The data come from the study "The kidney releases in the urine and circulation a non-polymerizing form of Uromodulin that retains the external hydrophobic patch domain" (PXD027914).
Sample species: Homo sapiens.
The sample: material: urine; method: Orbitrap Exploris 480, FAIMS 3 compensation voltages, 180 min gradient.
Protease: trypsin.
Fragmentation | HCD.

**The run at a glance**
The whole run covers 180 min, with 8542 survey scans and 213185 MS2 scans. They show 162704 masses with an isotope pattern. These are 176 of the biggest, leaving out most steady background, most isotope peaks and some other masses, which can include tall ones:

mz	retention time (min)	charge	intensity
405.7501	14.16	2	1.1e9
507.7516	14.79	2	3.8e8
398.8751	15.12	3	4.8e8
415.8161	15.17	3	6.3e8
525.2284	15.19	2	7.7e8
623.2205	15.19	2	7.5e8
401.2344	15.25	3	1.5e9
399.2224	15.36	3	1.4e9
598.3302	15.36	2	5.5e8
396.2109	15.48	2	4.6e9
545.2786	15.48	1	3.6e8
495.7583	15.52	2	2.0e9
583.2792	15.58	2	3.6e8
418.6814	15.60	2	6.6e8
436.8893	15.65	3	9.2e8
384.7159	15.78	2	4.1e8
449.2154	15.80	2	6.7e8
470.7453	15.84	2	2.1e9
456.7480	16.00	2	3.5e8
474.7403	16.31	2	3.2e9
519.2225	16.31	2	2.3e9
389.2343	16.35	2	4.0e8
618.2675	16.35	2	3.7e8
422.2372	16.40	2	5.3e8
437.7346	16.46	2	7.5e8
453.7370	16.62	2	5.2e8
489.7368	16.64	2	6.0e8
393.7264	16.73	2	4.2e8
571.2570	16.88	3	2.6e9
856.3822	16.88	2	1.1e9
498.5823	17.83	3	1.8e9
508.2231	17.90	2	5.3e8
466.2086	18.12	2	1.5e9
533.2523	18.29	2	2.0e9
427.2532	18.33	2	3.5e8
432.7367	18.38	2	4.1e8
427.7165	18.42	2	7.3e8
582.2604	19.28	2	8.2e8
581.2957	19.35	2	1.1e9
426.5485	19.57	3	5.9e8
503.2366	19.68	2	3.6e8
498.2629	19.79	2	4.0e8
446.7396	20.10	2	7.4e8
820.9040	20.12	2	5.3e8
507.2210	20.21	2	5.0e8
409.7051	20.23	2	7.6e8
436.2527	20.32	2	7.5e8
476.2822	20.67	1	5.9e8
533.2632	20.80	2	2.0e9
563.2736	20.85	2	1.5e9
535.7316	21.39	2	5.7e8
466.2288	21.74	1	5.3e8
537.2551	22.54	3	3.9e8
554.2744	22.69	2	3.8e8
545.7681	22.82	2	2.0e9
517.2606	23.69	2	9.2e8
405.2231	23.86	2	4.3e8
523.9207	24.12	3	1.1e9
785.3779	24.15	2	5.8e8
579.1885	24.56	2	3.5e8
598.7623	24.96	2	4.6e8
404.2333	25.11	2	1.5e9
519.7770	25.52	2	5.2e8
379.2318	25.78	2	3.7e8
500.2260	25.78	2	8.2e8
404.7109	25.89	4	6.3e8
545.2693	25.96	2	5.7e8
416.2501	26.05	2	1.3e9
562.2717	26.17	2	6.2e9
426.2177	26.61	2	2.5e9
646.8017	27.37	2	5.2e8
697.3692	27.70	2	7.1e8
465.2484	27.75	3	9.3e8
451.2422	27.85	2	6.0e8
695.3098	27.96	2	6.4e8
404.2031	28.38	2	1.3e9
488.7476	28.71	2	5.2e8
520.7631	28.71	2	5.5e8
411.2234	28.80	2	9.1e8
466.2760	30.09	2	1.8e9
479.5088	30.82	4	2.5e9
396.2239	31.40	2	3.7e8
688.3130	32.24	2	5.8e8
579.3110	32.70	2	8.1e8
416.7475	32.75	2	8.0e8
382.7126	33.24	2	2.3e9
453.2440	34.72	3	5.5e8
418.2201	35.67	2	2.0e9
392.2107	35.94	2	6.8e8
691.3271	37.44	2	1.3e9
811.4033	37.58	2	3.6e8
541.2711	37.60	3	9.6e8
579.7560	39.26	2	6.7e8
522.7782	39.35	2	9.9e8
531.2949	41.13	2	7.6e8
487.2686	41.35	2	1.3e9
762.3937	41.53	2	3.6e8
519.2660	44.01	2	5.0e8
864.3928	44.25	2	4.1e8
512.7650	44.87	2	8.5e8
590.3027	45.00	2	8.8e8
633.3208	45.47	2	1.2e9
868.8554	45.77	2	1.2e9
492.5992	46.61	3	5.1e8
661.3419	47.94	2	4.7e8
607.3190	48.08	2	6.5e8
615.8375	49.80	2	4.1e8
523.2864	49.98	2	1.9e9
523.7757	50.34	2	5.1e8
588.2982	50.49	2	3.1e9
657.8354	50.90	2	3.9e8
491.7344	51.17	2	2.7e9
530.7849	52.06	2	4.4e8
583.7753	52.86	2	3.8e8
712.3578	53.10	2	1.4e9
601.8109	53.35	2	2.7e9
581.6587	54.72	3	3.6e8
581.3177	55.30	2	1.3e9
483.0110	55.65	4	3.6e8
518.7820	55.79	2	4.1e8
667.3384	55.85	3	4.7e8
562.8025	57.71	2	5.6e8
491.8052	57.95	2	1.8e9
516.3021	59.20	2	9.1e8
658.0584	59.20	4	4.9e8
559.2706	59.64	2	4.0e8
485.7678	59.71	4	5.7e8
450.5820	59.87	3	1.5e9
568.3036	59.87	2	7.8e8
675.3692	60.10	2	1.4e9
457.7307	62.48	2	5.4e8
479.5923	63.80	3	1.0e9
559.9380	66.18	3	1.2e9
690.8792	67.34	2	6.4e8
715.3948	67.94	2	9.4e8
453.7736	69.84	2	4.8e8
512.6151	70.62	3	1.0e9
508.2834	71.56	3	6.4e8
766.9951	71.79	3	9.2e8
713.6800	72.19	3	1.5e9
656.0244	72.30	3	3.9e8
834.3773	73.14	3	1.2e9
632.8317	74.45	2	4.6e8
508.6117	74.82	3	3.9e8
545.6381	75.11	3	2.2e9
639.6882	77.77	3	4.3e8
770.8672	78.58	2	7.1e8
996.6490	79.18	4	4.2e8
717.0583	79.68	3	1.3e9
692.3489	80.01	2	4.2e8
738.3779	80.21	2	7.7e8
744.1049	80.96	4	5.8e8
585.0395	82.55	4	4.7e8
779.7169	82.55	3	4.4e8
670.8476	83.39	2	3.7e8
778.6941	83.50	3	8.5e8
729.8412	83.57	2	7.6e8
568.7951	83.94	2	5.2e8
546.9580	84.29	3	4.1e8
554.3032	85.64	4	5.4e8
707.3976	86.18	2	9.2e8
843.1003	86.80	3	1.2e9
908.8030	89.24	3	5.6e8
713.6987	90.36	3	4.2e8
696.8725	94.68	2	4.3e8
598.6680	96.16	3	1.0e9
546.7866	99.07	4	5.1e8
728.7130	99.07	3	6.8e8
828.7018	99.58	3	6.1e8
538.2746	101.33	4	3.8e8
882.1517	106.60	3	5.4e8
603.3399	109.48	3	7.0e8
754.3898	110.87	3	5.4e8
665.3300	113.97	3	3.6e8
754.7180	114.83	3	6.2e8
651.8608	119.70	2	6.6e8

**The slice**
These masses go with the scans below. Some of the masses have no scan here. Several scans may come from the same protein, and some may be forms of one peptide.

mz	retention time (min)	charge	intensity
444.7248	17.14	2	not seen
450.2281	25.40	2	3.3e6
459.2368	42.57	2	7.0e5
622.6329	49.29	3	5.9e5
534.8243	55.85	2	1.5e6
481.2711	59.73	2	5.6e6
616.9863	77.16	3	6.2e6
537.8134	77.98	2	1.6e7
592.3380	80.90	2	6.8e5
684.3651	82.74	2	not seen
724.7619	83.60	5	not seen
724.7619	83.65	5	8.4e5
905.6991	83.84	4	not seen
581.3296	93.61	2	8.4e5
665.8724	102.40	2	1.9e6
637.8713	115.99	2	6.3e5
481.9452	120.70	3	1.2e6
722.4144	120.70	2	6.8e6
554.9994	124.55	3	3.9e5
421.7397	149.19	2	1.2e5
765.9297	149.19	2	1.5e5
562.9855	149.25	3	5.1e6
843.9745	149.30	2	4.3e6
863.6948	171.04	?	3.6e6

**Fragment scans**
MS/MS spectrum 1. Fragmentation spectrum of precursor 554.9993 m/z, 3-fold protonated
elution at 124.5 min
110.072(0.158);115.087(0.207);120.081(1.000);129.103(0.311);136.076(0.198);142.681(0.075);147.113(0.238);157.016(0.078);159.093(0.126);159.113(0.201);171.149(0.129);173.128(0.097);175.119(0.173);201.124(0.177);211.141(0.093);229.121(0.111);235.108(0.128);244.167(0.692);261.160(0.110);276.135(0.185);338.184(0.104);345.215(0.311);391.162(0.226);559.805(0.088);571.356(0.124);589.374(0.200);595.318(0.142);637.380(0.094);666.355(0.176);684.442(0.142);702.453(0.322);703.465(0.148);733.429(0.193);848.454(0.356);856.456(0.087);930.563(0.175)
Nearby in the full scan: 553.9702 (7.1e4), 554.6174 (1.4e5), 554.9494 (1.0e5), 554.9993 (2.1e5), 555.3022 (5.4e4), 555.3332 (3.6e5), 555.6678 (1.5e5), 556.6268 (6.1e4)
Best match: KLFLSLLDFQITPK
How sure: near certain
Other possibilities: none close
Source protein: Cholesteryl ester transfer protein (CETP, P11597)
Ion assignments: 120.081: immonium F, 244.167: y2, 848.454: y7, 702.453: b6, 345.215: y3, 129.103: y1-H2O, 147.113: y1, 391.162: internal DFQ, 589.374: b5, 733.429: y6, 276.135: internal FQ, 201.124: internal LS, 930.563: b8, 684.442: b6-H2O, 229.121: internal LD, 261.160: internal LF, 173.128: internal LS-CO

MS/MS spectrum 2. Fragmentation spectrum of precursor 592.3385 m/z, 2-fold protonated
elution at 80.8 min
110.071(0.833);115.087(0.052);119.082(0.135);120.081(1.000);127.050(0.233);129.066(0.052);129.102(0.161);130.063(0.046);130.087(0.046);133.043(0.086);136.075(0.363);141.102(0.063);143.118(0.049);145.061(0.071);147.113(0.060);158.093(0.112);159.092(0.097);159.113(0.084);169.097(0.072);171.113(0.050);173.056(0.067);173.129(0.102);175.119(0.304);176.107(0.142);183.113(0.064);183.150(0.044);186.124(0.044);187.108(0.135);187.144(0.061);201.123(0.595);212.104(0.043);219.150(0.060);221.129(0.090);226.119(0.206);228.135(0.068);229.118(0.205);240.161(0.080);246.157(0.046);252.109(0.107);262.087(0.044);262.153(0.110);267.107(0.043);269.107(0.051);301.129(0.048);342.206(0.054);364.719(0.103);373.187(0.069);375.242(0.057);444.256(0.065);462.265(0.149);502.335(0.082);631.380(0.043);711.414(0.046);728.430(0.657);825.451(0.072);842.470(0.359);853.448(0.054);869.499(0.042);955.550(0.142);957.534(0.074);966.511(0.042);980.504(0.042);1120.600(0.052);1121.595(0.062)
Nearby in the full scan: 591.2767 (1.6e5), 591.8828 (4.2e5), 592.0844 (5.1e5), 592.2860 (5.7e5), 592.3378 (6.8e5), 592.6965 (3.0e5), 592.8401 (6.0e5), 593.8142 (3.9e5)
Best match: DIINPEIITR
How sure: near certain
Other possibilities: none close
Source protein: Cholesteryl ester transfer protein (CETP, P11597)
Ion assignments: 728.430: y6, 201.123: a2, 842.470: y7, 175.119: y1, 229.118: b2, 955.550: y8, 158.093: y1-NH3, 364.719: y6(2+), 502.335: y4, 825.451: y7-NH3, 342.206: b3, 631.380: y5

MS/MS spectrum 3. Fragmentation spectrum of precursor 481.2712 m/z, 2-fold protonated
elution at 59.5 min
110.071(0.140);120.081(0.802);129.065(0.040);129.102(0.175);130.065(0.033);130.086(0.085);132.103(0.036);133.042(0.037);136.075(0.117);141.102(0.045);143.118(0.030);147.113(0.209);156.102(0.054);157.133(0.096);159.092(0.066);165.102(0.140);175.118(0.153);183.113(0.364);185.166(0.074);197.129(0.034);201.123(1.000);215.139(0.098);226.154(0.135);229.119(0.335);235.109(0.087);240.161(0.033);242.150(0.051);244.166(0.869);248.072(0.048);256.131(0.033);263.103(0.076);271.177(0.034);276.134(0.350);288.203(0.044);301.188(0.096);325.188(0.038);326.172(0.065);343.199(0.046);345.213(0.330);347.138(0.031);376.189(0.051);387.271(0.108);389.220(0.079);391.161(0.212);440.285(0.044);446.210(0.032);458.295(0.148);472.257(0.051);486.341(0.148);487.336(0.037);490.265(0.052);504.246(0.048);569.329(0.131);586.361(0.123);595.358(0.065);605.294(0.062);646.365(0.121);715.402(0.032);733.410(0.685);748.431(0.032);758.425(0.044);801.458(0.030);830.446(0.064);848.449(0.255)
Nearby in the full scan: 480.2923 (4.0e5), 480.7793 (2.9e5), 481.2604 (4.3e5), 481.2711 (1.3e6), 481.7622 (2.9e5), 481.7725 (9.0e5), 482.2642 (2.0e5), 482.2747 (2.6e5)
Against scan 1, this peptide measures about 701.45 Da lighter. Recurring here: that scan's y1, y2, y3 and y7. Moved by the same mass: that scan's b8 to 229.119 (b2 here).
Best match: LDFQITPK
How sure: near certain
Other possibilities: none close
Source protein: Cholesteryl ester transfer protein (CETP, P11597)
Ion assignments: 201.123: a2, 244.166: y2, 120.081: immonium F, 276.134: internal FQ, 229.119: b2, 345.213: y3, 848.449: y7, 391.161: internal DFQ, 147.113: y1, 129.102: y1-H2O, 458.295: y4, 226.154: y2-H2O, 569.329: y5-NH3, 586.361: y5, 215.139: internal IT, 235.109: internal DF-CO, 130.086: y1-NH3, 389.220: internal FQI, 263.103: internal DF, 830.446: y7-H2O, 490.265: internal FQIT, 242.150: internal QI, 376.189: b3, 504.246: b4, 343.199: internal QIT, 440.285: y4-H2O, 325.188: internal QIT-H2O, 197.129: internal IT-H2O

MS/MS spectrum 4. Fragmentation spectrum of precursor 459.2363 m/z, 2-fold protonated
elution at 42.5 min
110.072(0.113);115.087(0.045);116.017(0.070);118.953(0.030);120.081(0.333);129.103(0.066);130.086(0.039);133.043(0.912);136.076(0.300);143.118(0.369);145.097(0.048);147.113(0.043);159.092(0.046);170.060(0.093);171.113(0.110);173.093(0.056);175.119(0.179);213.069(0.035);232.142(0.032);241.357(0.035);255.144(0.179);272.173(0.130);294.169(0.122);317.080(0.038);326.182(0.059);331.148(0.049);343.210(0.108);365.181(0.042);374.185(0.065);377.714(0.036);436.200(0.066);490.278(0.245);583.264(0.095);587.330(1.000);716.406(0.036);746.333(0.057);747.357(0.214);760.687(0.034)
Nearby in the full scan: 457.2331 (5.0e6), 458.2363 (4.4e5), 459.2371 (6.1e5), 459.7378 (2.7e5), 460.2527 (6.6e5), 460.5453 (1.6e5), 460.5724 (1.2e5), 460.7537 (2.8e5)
Best match: GLC[+57.0215]PFAPR
How sure: near certain
Other possibilities: none close
Source protein: Aspartate dehydrogenase domain-containing protein (ASPDH, A6ND91)
Ion assignments: 587.330: y5, 133.043: immonium C(cam), 143.118: a2, 120.081: immonium F, 490.278: y4, 747.357: y6, 255.144: y2-NH3, 175.119: y1, 272.173: y2, 294.169: y5(2+), 171.113: b2, 343.210: y3, 374.185: y6(2+), 326.182: y3-NH3, 331.148: b3

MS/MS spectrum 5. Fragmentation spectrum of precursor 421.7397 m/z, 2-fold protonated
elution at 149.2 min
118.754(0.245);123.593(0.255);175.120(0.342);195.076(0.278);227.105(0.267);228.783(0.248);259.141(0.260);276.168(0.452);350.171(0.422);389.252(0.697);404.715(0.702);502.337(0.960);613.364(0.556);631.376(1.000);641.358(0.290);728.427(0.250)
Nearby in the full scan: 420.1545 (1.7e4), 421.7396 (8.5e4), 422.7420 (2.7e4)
Against scan 2, this peptide measures about 341.20 Da lighter. Shared peaks include that scan's y1, y4, y5 and y6.
Best match: NPEIITR
How sure: near certain
Other possibilities: none close
Source protein: Cholesteryl ester transfer protein (CETP, P11597)
Ion assignments: 631.376: y5, 502.337: y4, 389.252: y3, 613.364: y5-H2O, 276.168: y2, 175.120: y1, 195.076: b2-NH3, 227.105: internal PE, 259.141: y2-NH3, 728.427: y6

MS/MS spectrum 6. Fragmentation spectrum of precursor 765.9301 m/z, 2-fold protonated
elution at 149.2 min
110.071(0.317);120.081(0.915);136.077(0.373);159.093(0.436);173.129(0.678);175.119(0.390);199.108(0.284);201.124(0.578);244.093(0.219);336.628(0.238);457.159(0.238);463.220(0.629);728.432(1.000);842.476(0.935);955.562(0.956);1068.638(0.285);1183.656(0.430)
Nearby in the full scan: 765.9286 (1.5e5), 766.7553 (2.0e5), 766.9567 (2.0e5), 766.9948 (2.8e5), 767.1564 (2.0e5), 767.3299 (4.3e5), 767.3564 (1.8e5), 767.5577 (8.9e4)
Relative to scan 2, the neutral mass is about 347.18 Da heavier. The peaks in common include that scan's y1, y6, y7 and y8.
Best match: SLFDIINPEIITR
How sure: near certain
Other possibilities: none close
Source protein: Cholesteryl ester transfer protein (CETP, P11597)
Ion assignments: 728.432: y6, 955.562: y8, 842.476: y7, 120.081: immonium F, 173.129: a2, 463.220: b4, 201.124: b2, 175.119: y1, 1068.638: y9

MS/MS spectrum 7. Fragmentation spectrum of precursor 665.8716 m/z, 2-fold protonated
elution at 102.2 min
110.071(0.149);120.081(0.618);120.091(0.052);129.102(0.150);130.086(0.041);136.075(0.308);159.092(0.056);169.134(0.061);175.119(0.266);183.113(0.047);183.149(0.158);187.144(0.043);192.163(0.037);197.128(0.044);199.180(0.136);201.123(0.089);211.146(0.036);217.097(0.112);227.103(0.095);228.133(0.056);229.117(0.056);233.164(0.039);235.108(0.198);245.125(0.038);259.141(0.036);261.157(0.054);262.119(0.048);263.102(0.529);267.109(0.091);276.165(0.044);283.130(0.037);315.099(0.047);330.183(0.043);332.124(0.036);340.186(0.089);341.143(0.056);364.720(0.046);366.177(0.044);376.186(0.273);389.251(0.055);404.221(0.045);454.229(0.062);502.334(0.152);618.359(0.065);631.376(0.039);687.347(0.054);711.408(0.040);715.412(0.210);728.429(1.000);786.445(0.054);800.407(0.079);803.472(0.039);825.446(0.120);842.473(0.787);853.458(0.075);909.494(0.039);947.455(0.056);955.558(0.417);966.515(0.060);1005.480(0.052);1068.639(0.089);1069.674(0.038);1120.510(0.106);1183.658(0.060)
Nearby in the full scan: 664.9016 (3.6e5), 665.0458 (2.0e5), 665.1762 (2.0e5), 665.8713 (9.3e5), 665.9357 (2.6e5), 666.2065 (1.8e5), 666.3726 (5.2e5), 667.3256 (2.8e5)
Compared with scan 2, this peptide measures about 147.07 Da heavier. Recurring here: that scan's y1, y4, y5, y6, y6(2+), y7 and y8. Shifted by that mass: that scan's b2 to 376.186 (b3 here).
Best match: FDIINPEIITR
How sure: near certain
Other possibilities: none close
Source protein: Cholesteryl ester transfer protein (CETP, P11597)
Ion assignments: 728.429: y6, 842.473: y7, 120.081: immonium F, 263.102: b2, 955.558: y8, 376.186: b3, 175.119: y1, 235.108: a2, 502.334: y4, 825.446: y7-NH3, 227.103: internal PE, 201.123: internal DI-CO, 340.186: internal PEI, 1068.639: y9, 454.229: internal INPE, 1183.658: y10, 229.117: internal DI, 228.133: internal IN, 341.143: internal NPE, 389.251: y3, 364.720: y6(2+), 276.165: y2, 711.408: y6-NH3, 631.376: y5, 259.141: y2-NH3

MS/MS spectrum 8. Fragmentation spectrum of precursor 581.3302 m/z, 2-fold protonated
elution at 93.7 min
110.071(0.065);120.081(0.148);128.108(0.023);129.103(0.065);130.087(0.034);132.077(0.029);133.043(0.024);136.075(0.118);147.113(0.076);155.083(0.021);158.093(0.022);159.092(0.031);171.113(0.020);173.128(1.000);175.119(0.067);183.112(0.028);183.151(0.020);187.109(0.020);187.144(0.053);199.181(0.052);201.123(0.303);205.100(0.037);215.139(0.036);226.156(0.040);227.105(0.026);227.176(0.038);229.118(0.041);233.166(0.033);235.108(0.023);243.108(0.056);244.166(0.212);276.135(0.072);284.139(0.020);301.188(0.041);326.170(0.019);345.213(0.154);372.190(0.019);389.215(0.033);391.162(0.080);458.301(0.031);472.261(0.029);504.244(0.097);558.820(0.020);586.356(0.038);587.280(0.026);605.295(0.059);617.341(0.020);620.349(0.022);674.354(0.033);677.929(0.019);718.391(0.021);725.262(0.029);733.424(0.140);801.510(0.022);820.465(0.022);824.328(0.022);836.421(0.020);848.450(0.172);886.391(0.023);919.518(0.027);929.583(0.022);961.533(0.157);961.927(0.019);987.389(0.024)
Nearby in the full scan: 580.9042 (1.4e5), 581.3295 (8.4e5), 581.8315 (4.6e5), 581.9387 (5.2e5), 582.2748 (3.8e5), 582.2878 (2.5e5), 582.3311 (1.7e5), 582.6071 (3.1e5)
Relative to scan 3, this peptide measures about 200.12 Da heavier. Recurring here: scan 3's y1, y2, y3, y4, y5 and y7.
Best match: SLLDFQITPK
How sure: near certain
Other possibilities: none close
Source protein: Cholesteryl ester transfer protein (CETP, P11597)
Ion assignments: 173.128: a2, 201.123: b2, 244.166: y2, 848.450: y7, 961.533: y8, 345.213: y3, 120.081: immonium F, 733.424: y6, 504.244: internal LDFQ, 391.162: internal DFQ, 147.113: y1, 276.135: internal FQ, 129.103: y1-H2O, 187.144: internal IT-CO, 199.181: internal LL-CO, 229.118: internal LD, 226.156: y2-H2O, 227.176: internal LL, 586.356: y5, 215.139: internal IT, 130.087: y1-NH3, 389.215: internal FQI, 458.301: y4, 472.261: y8-H2O(2+), 183.112: b2-H2O

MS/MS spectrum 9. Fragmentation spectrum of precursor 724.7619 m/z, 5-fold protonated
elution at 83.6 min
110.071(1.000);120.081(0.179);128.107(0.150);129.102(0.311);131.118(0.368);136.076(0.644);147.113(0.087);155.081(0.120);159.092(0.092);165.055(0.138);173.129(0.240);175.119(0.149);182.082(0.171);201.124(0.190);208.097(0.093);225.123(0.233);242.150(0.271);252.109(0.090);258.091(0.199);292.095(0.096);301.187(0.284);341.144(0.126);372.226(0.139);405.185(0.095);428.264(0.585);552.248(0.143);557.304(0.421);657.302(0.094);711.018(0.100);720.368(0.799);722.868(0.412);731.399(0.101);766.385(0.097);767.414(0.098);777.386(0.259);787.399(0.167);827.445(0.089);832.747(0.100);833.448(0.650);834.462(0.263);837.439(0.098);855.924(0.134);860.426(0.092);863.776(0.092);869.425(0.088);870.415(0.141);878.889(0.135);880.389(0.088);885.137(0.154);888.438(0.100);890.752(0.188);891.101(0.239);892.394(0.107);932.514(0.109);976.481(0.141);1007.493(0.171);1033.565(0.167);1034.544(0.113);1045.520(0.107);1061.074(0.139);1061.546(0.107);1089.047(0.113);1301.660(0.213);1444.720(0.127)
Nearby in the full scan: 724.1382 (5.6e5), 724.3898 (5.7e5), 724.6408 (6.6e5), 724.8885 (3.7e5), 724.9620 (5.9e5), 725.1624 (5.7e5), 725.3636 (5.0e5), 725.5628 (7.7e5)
Best match: VTM[+15.9949]ATHPDGFRLEGPLAAAHSPGPC[+57.0215]TVLYEGPVR
How sure: very likely
Other possibilities: none close
Source protein: Aspartate dehydrogenase domain-containing protein (ASPDH, A6ND91)
Ion assignments: 110.071: immonium H, 720.368: y6, 833.448: y7, 136.076: immonium Y, 428.264: y4, 557.304: y5, 722.868: y13(2+), 777.386: b23(3+), 173.129: a2, 258.091: internal PC[+57.0215], 201.124: b2, 120.081: immonium F, 1033.565: y9, 175.119: y1, 976.481: b19(2+), 870.415: y16(2+), 1444.720: y13, 155.081: internal GP, 932.514: y8, 766.385: y14(2+), 657.302: b6

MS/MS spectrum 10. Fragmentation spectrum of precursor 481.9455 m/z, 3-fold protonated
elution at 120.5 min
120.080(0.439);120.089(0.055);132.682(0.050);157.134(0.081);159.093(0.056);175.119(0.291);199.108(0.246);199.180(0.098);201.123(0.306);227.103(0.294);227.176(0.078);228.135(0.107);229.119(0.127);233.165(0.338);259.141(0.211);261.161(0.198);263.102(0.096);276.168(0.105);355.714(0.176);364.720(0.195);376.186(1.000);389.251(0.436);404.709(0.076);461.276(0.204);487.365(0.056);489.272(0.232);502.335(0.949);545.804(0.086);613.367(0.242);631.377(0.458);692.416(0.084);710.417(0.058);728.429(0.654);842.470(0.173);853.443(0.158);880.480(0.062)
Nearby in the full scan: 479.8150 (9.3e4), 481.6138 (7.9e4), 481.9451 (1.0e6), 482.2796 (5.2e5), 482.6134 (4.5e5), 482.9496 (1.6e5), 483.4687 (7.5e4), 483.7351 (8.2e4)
Against scan 6, this peptide measures about 87.03 Da lighter. The peaks in common include scan 6's y1, y6 and y7. Shifted by that mass: that scan's b4 to 376.186 (b3 here).
Best match: LFDIINPEIITR
How sure: near certain
Other possibilities: none close
Source protein: Cholesteryl ester transfer protein (CETP, P11597)
Ion assignments: 376.186: b3, 502.335: y4, 728.429: y6, 631.377: y5, 120.080: immonium F, 389.251: y3, 233.165: a2, 201.123: internal DI-CO, 227.103: internal PE, 175.119: y1, 199.108: internal PE-CO, 613.367: y5-H2O, 489.272: b4, 259.141: y2-NH3, 461.276: a4, 261.161: b2, 364.720: y6(2+), 355.714: y6-H2O(2+), 842.470: y7, 229.119: internal DI, 228.135: internal IN, 276.168: y2, 199.180: internal II-CO, 263.102: internal FD, 227.176: internal II, 710.417: y6-H2O

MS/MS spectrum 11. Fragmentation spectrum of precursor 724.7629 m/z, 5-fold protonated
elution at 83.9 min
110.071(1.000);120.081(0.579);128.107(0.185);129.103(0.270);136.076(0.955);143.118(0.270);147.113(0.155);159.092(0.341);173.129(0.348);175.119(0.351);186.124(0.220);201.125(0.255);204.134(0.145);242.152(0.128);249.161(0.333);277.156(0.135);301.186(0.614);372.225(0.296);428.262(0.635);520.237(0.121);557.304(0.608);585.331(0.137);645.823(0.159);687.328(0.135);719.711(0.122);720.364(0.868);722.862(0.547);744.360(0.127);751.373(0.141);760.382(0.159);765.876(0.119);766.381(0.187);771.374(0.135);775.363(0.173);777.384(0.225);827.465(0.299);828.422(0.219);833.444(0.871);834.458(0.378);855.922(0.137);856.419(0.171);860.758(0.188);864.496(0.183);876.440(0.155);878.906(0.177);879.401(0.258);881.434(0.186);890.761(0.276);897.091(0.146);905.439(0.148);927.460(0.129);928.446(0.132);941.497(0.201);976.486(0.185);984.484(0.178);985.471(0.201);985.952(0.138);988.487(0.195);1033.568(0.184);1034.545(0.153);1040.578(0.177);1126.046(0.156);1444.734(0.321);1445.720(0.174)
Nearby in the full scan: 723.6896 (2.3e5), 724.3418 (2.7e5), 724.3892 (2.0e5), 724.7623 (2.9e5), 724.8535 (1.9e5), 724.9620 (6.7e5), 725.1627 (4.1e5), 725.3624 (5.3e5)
Same precursor as scan 9 and at about the same time. The peaks in common include that scan's y4, y5, y6, y7, y9, y13, y13(2+) and y14(2+).
Best match: VTM[+15.9949]ATHPDGFRLEGPLAAAHSPGPC[+57.0215]TVLYEGPVR
How sure: very likely
Other possibilities: none close
Source protein: Aspartate dehydrogenase domain-containing protein (ASPDH, A6ND91)
Ion assignments: 110.071: immonium H, 136.076: immonium Y, 833.444: y7, 720.364: y6, 428.262: y4, 557.304: y5, 120.081: immonium F, 722.862: y13(2+), 175.119: y1, 173.129: a2, 249.161: internal LY-CO, 1444.734: y13, 201.125: b2, 777.384: b23(3+), 186.124: y3(2+), 988.487: y28(3+), 766.381: y14(2+), 976.486: b19(2+), 1033.568: y9, 645.823: y11(2+), 905.439: b17(2+), 277.156: internal LY, 520.237: b5

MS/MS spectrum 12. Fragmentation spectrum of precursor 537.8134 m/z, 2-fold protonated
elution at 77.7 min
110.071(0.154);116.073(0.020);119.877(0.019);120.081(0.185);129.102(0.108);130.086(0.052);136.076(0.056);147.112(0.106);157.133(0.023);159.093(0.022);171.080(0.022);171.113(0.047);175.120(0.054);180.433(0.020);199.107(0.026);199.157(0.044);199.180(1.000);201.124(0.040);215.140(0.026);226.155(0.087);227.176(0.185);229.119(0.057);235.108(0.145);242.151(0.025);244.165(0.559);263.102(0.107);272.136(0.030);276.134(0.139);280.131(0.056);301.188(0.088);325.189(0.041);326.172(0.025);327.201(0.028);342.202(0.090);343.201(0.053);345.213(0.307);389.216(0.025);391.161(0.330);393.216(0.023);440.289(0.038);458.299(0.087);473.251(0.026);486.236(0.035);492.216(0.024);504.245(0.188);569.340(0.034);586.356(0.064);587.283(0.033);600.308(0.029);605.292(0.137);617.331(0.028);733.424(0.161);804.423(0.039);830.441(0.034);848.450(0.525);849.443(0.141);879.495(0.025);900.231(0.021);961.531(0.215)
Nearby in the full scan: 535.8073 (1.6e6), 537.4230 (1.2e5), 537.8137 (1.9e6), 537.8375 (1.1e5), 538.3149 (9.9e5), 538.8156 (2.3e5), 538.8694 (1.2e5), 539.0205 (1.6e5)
Against scan 8, this peptide measures about 87.03 Da lighter. Recurring here: that scan's y1, y2, y3, y4, y5, y6, y7 and y8.
Best match: LLDFQITPK
How sure: near certain
Other possibilities: none close
Source protein: Cholesteryl ester transfer protein (CETP, P11597)
Ion assignments: 199.180: a2, 244.165: y2, 848.450: y7, 391.161: internal DFQ, 345.213: y3, 961.531: y8, 504.245: internal LDFQ, 120.081: immonium F, 227.176: b2, 733.424: y6, 235.108: internal DF-CO, 276.134: internal FQ, 129.102: y1-H2O, 263.102: internal DF, 147.112: y1, 342.202: b3, 226.155: y2-H2O, 458.299: y4, 586.356: y5, 229.119: internal LD, 130.086: y1-NH3, 171.113: internal TP-CO, 201.124: internal LD-CO, 440.289: y4-H2O, 830.441: y7-H2O, 600.308: b5-NH3, 327.201: y3-H2O, 617.331: b5, 199.107: internal TP, 215.140: internal IT, 389.216: internal FQI, 242.151: internal QI

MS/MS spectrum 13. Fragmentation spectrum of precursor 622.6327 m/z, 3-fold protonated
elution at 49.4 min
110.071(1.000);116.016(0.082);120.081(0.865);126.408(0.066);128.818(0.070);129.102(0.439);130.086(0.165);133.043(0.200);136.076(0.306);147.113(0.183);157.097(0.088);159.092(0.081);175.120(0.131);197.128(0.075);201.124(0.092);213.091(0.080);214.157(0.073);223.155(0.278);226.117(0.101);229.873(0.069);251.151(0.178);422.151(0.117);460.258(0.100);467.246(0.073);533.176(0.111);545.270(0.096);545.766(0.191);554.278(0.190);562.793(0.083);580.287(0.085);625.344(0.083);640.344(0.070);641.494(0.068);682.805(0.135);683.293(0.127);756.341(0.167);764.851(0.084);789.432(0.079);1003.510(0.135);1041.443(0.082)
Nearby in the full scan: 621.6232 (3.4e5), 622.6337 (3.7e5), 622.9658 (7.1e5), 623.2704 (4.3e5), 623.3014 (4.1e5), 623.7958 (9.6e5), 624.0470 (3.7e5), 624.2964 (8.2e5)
Best match: not identified

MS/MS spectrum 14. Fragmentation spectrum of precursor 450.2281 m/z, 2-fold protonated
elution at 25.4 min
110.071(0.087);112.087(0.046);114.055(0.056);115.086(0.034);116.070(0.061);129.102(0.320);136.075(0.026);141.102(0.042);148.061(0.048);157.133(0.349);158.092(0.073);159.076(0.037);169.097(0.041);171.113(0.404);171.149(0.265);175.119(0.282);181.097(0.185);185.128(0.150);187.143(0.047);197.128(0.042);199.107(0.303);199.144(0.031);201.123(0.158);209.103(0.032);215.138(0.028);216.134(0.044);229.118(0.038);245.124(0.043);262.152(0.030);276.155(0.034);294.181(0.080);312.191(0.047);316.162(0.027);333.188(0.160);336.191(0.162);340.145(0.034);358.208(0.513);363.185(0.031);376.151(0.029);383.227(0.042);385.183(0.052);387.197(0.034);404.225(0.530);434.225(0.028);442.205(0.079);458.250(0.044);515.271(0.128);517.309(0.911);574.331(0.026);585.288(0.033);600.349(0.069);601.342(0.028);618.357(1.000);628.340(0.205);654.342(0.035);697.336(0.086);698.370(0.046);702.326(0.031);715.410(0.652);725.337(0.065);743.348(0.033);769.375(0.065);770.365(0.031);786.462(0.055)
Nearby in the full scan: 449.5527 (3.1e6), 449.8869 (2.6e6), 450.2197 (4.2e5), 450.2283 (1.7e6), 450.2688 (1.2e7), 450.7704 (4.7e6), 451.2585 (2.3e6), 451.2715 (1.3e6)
Best match: [+42.0106]-ADRGPWR
How sure: very likely
Other possibilities: none close
Source protein: Aspartate dehydrogenase domain-containing protein (ASPDH, A6ND91)
Ion assignments: 175.119: y1, 336.191: y5(2+), 515.271: y4, 697.336: a6, 442.205: b4, 158.092: y1-NH3, 769.375: y6-NH3, 725.337: b6, 114.055: b1, 385.183: b3, 112.087: immonium R-NH3, 458.250: y3, 654.342: y5-NH3

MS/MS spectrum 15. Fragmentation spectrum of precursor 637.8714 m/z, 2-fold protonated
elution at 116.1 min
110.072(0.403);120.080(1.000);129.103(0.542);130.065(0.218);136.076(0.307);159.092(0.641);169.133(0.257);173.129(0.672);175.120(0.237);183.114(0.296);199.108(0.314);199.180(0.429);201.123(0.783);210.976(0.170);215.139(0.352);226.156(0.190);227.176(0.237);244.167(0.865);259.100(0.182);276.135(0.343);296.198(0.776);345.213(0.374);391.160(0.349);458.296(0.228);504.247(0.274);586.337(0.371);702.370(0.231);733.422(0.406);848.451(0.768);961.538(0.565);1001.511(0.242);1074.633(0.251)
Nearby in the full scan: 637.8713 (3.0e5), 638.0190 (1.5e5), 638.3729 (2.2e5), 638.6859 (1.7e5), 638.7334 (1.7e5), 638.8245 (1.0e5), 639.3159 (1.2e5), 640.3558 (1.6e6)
Relative to scan 8, this peptide measures about 113.08 Da heavier. Shared peaks include that scan's y2, y3, y4, y6, y7 and y8.
Best match: LSLLDFQITPK
How sure: near certain
Other possibilities: none close
Source protein: Cholesteryl ester transfer protein (CETP, P11597)
Ion assignments: 120.080: immonium F, 244.167: y2, 201.123: b2, 296.198: b3-H2O, 848.451: y7, 173.129: a2, 961.538: y8, 129.103: y1-H2O, 199.180: internal LL-CO, 733.422: y6, 345.213: y3, 215.139: internal IT, 391.160: internal DFQ, 276.135: internal FQ, 199.108: internal TP, 183.114: b2-H2O, 504.247: internal LDFQ, 1074.633: y9, 227.176: internal LL, 458.296: y4, 226.156: y2-H2O

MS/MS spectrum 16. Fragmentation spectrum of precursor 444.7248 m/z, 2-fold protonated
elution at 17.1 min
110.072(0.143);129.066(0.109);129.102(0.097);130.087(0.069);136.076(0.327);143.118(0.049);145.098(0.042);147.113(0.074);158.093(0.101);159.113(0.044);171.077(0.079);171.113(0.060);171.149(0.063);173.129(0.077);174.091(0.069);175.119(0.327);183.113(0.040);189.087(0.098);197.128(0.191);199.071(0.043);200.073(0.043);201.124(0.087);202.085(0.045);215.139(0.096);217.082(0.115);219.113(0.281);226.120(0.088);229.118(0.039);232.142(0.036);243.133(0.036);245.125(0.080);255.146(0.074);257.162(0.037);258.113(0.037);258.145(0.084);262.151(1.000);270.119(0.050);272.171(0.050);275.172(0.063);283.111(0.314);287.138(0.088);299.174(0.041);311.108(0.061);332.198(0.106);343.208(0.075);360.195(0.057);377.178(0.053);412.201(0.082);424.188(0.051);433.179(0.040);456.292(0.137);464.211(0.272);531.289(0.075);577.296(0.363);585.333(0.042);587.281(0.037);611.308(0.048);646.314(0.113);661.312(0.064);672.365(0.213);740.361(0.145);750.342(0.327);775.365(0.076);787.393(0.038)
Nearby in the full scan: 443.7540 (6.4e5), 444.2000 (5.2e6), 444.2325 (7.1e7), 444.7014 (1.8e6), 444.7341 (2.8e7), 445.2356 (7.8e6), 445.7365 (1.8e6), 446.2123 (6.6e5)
Best match: TDSELAPR
How sure: near certain
Other possibilities: none close
Source protein: Selenoprotein P (SELENOP, P49908)
Ion assignments: 175.119: y1, 672.365: y6, 456.292: y4, 217.082: b2, 158.093: y1-NH3, 189.087: a2, 343.208: y3, 255.146: y2-NH3, 272.171: y2, 199.071: b2-H2O, 585.333: y5, 787.393: y7

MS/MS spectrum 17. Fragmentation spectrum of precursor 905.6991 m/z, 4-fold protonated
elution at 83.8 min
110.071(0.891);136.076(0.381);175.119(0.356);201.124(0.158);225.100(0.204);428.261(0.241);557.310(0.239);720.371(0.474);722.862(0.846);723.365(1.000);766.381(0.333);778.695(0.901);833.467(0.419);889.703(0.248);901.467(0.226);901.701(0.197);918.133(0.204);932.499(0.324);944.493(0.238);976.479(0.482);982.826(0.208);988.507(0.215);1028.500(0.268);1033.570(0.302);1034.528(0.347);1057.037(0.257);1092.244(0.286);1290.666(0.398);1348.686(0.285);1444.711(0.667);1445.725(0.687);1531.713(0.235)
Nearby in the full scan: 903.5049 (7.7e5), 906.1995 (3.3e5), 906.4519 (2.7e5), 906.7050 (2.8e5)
Same neutral mass as scan 9, in a different charge state and at about the same time. Recurring here: scan 9's y4, y5, y6, y7, y9, y13, y13(2+) and y14(2+).
Best match: VTM[+15.9949]ATHPDGFRLEGPLAAAHSPGPC[+57.0215]TVLYEGPVR
How sure: very likely
Other possibilities: none close
Source protein: Aspartate dehydrogenase domain-containing protein (ASPDH, A6ND91)
Ion assignments: 723.365: y13(2+) isotope, 110.071: immonium H, 722.862: y13(2+), 1445.725: y13 isotope, 1444.711: y13, 976.479: b19(2+), 720.371: y6, 833.467: y7, 1290.666: y11, 136.076: immonium Y, 175.119: y1, 766.381: y14(2+), 1033.570: y9, 889.703: parent-CH4SO(4+), 428.261: y4, 557.310: y5, 988.507: y28(3+), 225.100: internal HS, 201.124: b2

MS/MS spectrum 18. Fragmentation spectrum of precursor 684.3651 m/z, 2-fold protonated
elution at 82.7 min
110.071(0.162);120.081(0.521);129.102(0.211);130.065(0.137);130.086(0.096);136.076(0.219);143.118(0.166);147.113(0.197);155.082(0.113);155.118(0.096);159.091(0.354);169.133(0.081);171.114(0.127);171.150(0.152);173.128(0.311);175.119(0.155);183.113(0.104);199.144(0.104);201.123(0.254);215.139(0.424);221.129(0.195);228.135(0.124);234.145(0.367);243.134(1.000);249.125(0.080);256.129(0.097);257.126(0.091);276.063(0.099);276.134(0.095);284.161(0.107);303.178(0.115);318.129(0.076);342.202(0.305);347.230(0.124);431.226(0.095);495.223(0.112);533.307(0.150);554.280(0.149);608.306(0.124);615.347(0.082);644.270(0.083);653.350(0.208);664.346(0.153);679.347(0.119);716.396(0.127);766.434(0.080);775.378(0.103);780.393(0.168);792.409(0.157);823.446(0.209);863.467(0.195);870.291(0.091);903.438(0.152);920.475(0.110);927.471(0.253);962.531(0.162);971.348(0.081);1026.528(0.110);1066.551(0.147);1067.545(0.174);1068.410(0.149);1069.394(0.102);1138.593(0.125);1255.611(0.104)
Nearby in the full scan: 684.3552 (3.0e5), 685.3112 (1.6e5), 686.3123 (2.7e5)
Best match: LEVVFTALM[+15.9949]NSK
How sure: near certain
Other possibilities: none close
Source protein: Cholesteryl ester transfer protein (CETP, P11597)
Ion assignments: 243.134: b2, 120.081: immonium F, 215.139: a2, 234.145: y2, 342.202: b3, 129.102: y1-H2O, 147.113: y1, 863.467: y8-CH4SO, 780.393: y7, 962.531: y9-CH4SO, 716.396: y7-CH4SO, 608.306: y5, 679.347: y6, 495.223: y4, 1026.528: y9, 130.086: y1-NH3, 431.226: y4-CH4SO, 615.347: y6-CH4SO

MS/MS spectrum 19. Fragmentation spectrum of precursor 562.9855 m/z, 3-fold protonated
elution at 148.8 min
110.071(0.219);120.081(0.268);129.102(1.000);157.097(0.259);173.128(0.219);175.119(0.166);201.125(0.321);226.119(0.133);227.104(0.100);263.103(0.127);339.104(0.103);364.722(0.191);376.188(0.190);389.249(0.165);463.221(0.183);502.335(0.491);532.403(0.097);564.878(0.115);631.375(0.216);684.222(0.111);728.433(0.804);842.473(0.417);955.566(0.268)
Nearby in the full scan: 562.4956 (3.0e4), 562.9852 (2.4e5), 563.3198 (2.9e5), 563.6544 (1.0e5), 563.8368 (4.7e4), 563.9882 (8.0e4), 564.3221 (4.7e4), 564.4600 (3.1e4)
Against scan 6, the neutral mass is about 156.09 Da heavier. Shared peaks include that scan's y1, y6, y7 and y8.
Best match: GVSLFDIINPEIITR
How sure: near certain
Other possibilities: none close
Source protein: Cholesteryl ester transfer protein (CETP, P11597)
Ion assignments: 129.102: a2, 728.433: y6, 502.335: y4, 842.473: y7, 201.125: internal SL, 120.081: immonium F, 955.566: y8, 157.097: b2, 173.128: internal SL-CO, 631.375: y5, 364.722: y6(2+), 376.188: internal LFD, 463.221: internal SLFD, 175.119: y1, 389.249: y3, 226.119: b3-H2O, 263.103: internal FD, 227.104: internal PE

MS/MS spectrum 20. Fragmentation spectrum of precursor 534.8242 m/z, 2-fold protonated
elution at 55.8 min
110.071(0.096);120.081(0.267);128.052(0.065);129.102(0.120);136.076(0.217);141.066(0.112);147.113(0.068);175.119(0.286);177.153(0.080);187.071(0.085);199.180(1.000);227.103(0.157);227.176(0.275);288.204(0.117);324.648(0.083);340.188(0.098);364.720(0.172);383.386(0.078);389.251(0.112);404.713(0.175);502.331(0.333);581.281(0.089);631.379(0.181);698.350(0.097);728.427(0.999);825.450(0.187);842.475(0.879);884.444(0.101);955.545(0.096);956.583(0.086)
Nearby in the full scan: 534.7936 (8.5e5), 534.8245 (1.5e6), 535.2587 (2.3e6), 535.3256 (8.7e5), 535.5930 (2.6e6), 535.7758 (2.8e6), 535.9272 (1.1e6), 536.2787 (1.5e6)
Relative to scan 2, this peptide measures about 115.03 Da lighter. The peaks in common include that scan's y1, y4, y5, y6, y6(2+) and y7. Shifted by that mass: that scan's b3 to 227.176 (b2 here).
Best match: IINPEIITR
How sure: near certain
Other possibilities: none close
Source protein: Cholesteryl ester transfer protein (CETP, P11597)
Ion assignments: 199.180: a2, 728.427: y6, 842.475: y7, 502.331: y4, 175.119: y1, 227.176: b2, 825.450: y7-NH3, 631.379: y5, 364.720: y6(2+), 227.103: internal PE, 389.251: y3, 340.188: internal PEI

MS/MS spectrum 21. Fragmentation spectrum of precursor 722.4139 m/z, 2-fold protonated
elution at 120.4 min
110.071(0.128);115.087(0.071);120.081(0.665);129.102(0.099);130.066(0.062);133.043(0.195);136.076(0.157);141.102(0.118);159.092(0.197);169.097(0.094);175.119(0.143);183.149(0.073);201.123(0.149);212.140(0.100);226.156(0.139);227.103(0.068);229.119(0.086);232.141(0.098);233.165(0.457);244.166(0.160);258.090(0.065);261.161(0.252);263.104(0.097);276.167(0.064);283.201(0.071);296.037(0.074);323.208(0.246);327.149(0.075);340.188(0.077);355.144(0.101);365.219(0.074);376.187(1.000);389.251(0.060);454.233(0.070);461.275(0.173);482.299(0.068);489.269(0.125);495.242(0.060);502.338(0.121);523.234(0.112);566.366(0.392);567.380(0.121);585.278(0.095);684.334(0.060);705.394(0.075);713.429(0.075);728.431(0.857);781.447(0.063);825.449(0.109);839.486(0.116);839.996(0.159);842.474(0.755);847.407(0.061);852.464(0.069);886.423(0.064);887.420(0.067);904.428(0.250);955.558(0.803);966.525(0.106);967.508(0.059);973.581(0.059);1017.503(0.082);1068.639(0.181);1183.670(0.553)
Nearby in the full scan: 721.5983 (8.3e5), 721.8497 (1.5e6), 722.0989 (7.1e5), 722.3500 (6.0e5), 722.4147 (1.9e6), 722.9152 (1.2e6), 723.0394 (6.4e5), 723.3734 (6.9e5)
The same neutral mass as scan 10, in a different charge state and at about the same time. Recurring here: scan 10's b3, b4, y1, y2, y3, y4, y6 and y7.
Best match: LFDIINPEIITR
How sure: near certain
Other possibilities: none close
Source protein: Cholesteryl ester transfer protein (CETP, P11597)
Ion assignments: 376.187: b3, 728.431: y6, 955.558: y8, 842.474: y7, 120.081: immonium F, 1183.670: y10, 233.165: a2, 261.161: b2, 1068.639: y9, 461.275: a4, 201.123: internal DI-CO, 175.119: y1, 489.269: b4, 502.338: y4, 825.449: y7-NH3, 263.104: internal FD, 229.119: internal DI, 340.188: internal PEI, 454.233: internal INPE, 227.103: internal PE, 276.167: y2, 389.251: y3

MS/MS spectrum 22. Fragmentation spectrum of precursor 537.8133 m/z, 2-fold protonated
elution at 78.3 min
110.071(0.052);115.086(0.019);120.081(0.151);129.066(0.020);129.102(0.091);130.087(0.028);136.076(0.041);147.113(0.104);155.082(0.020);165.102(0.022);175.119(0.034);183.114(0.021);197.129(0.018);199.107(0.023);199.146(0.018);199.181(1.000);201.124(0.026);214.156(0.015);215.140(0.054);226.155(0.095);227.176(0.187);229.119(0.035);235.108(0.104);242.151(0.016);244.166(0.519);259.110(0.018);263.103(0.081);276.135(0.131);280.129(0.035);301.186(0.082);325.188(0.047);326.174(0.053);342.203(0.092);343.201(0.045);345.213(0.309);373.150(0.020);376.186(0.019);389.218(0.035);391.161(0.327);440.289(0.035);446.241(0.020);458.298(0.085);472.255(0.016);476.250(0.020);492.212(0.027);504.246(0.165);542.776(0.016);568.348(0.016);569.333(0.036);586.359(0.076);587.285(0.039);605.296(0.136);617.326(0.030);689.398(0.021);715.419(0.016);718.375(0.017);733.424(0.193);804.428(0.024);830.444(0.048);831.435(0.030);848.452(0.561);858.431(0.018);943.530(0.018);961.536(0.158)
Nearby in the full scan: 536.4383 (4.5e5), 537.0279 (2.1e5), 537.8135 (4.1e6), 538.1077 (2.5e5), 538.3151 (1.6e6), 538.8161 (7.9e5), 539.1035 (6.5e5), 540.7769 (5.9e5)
The same precursor as scan 12. Recurring here: scan 12's y1, y2, y3, y4, y5, y6, y7 and y8.
Best match: LLDFQITPK
How sure: near certain
Other possibilities: none close
Source protein: Cholesteryl ester transfer protein (CETP, P11597)
Ion assignments: 199.181: a2, 848.452: y7, 244.166: y2, 391.161: internal DFQ, 345.213: y3, 733.424: y6, 227.176: b2, 504.246: internal LDFQ, 961.536: y8, 120.081: immonium F, 276.135: internal FQ, 147.113: y1, 235.108: internal DF-CO, 226.155: y2-H2O, 342.203: b3, 129.102: y1-H2O, 458.298: y4, 263.103: internal DF, 586.359: y5, 215.140: internal IT, 830.444: y7-H2O, 325.188: internal QIT-H2O, 343.201: internal QIT, 569.333: y5-NH3, 440.289: y4-H2O, 229.119: internal LD, 389.218: internal FQI, 617.326: b5, 130.087: y1-NH3, 201.124: internal LD-CO, 199.107: internal TP, 376.186: internal LDF, 943.530: y8-H2O, 197.129: internal IT-H2O, 242.151: internal QI, 568.348: y5-H2O, 715.419: y6-H2O, 214.156: internal QI-CO

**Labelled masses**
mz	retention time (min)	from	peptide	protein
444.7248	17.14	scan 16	TDSELAPR	SELENOP
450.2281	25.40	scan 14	[+42.0106]-ADRGPWR	ASPDH
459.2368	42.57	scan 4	GLC[+57.0215]PFAPR	ASPDH
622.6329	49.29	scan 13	not assigned	-
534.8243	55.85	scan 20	IINPEIITR	CETP
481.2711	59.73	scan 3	LDFQITPK	CETP
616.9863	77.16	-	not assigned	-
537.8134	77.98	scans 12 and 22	LLDFQITPK	CETP
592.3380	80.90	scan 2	DIINPEIITR	CETP
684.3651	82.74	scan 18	LEVVFTALM[+15.9949]NSK	CETP
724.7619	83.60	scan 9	VTM[+15.9949]ATHPDGFRLEGPLAAAHSPGPC[+57.0215]TVLYEGPVR	ASPDH
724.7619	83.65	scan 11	VTM[+15.9949]ATHPDGFRLEGPLAAAHSPGPC[+57.0215]TVLYEGPVR	ASPDH
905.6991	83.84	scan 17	VTM[+15.9949]ATHPDGFRLEGPLAAAHSPGPC[+57.0215]TVLYEGPVR	ASPDH
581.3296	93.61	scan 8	SLLDFQITPK	CETP
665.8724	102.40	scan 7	FDIINPEIITR	CETP
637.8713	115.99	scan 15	LSLLDFQITPK	CETP
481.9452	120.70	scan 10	LFDIINPEIITR	CETP
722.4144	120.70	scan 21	LFDIINPEIITR	CETP
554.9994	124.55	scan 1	KLFLSLLDFQITPK	CETP
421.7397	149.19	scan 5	NPEIITR	CETP
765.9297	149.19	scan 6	SLFDIINPEIITR	CETP
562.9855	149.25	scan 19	GVSLFDIINPEIITR	CETP
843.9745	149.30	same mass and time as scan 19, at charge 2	GVSLFDIINPEIITR	CETP
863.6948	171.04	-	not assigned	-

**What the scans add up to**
- Scans 1, 2, 3, 5, 6, 7, 8, 10, 12, 15, 18, 19, 20, 21 and 22: 13 peptides of Cholesteryl ester transfer protein (CETP, P11597). These scans cover residues 396-409 and 442-468 of its 493 residues.
- Scans 4, 9, 11, 14 and 17: 3 peptides of Aspartate dehydrogenase domain-containing protein (ASPDH, A6ND91). These scans cover residues 2-8 and 148-189 of its 283 residues.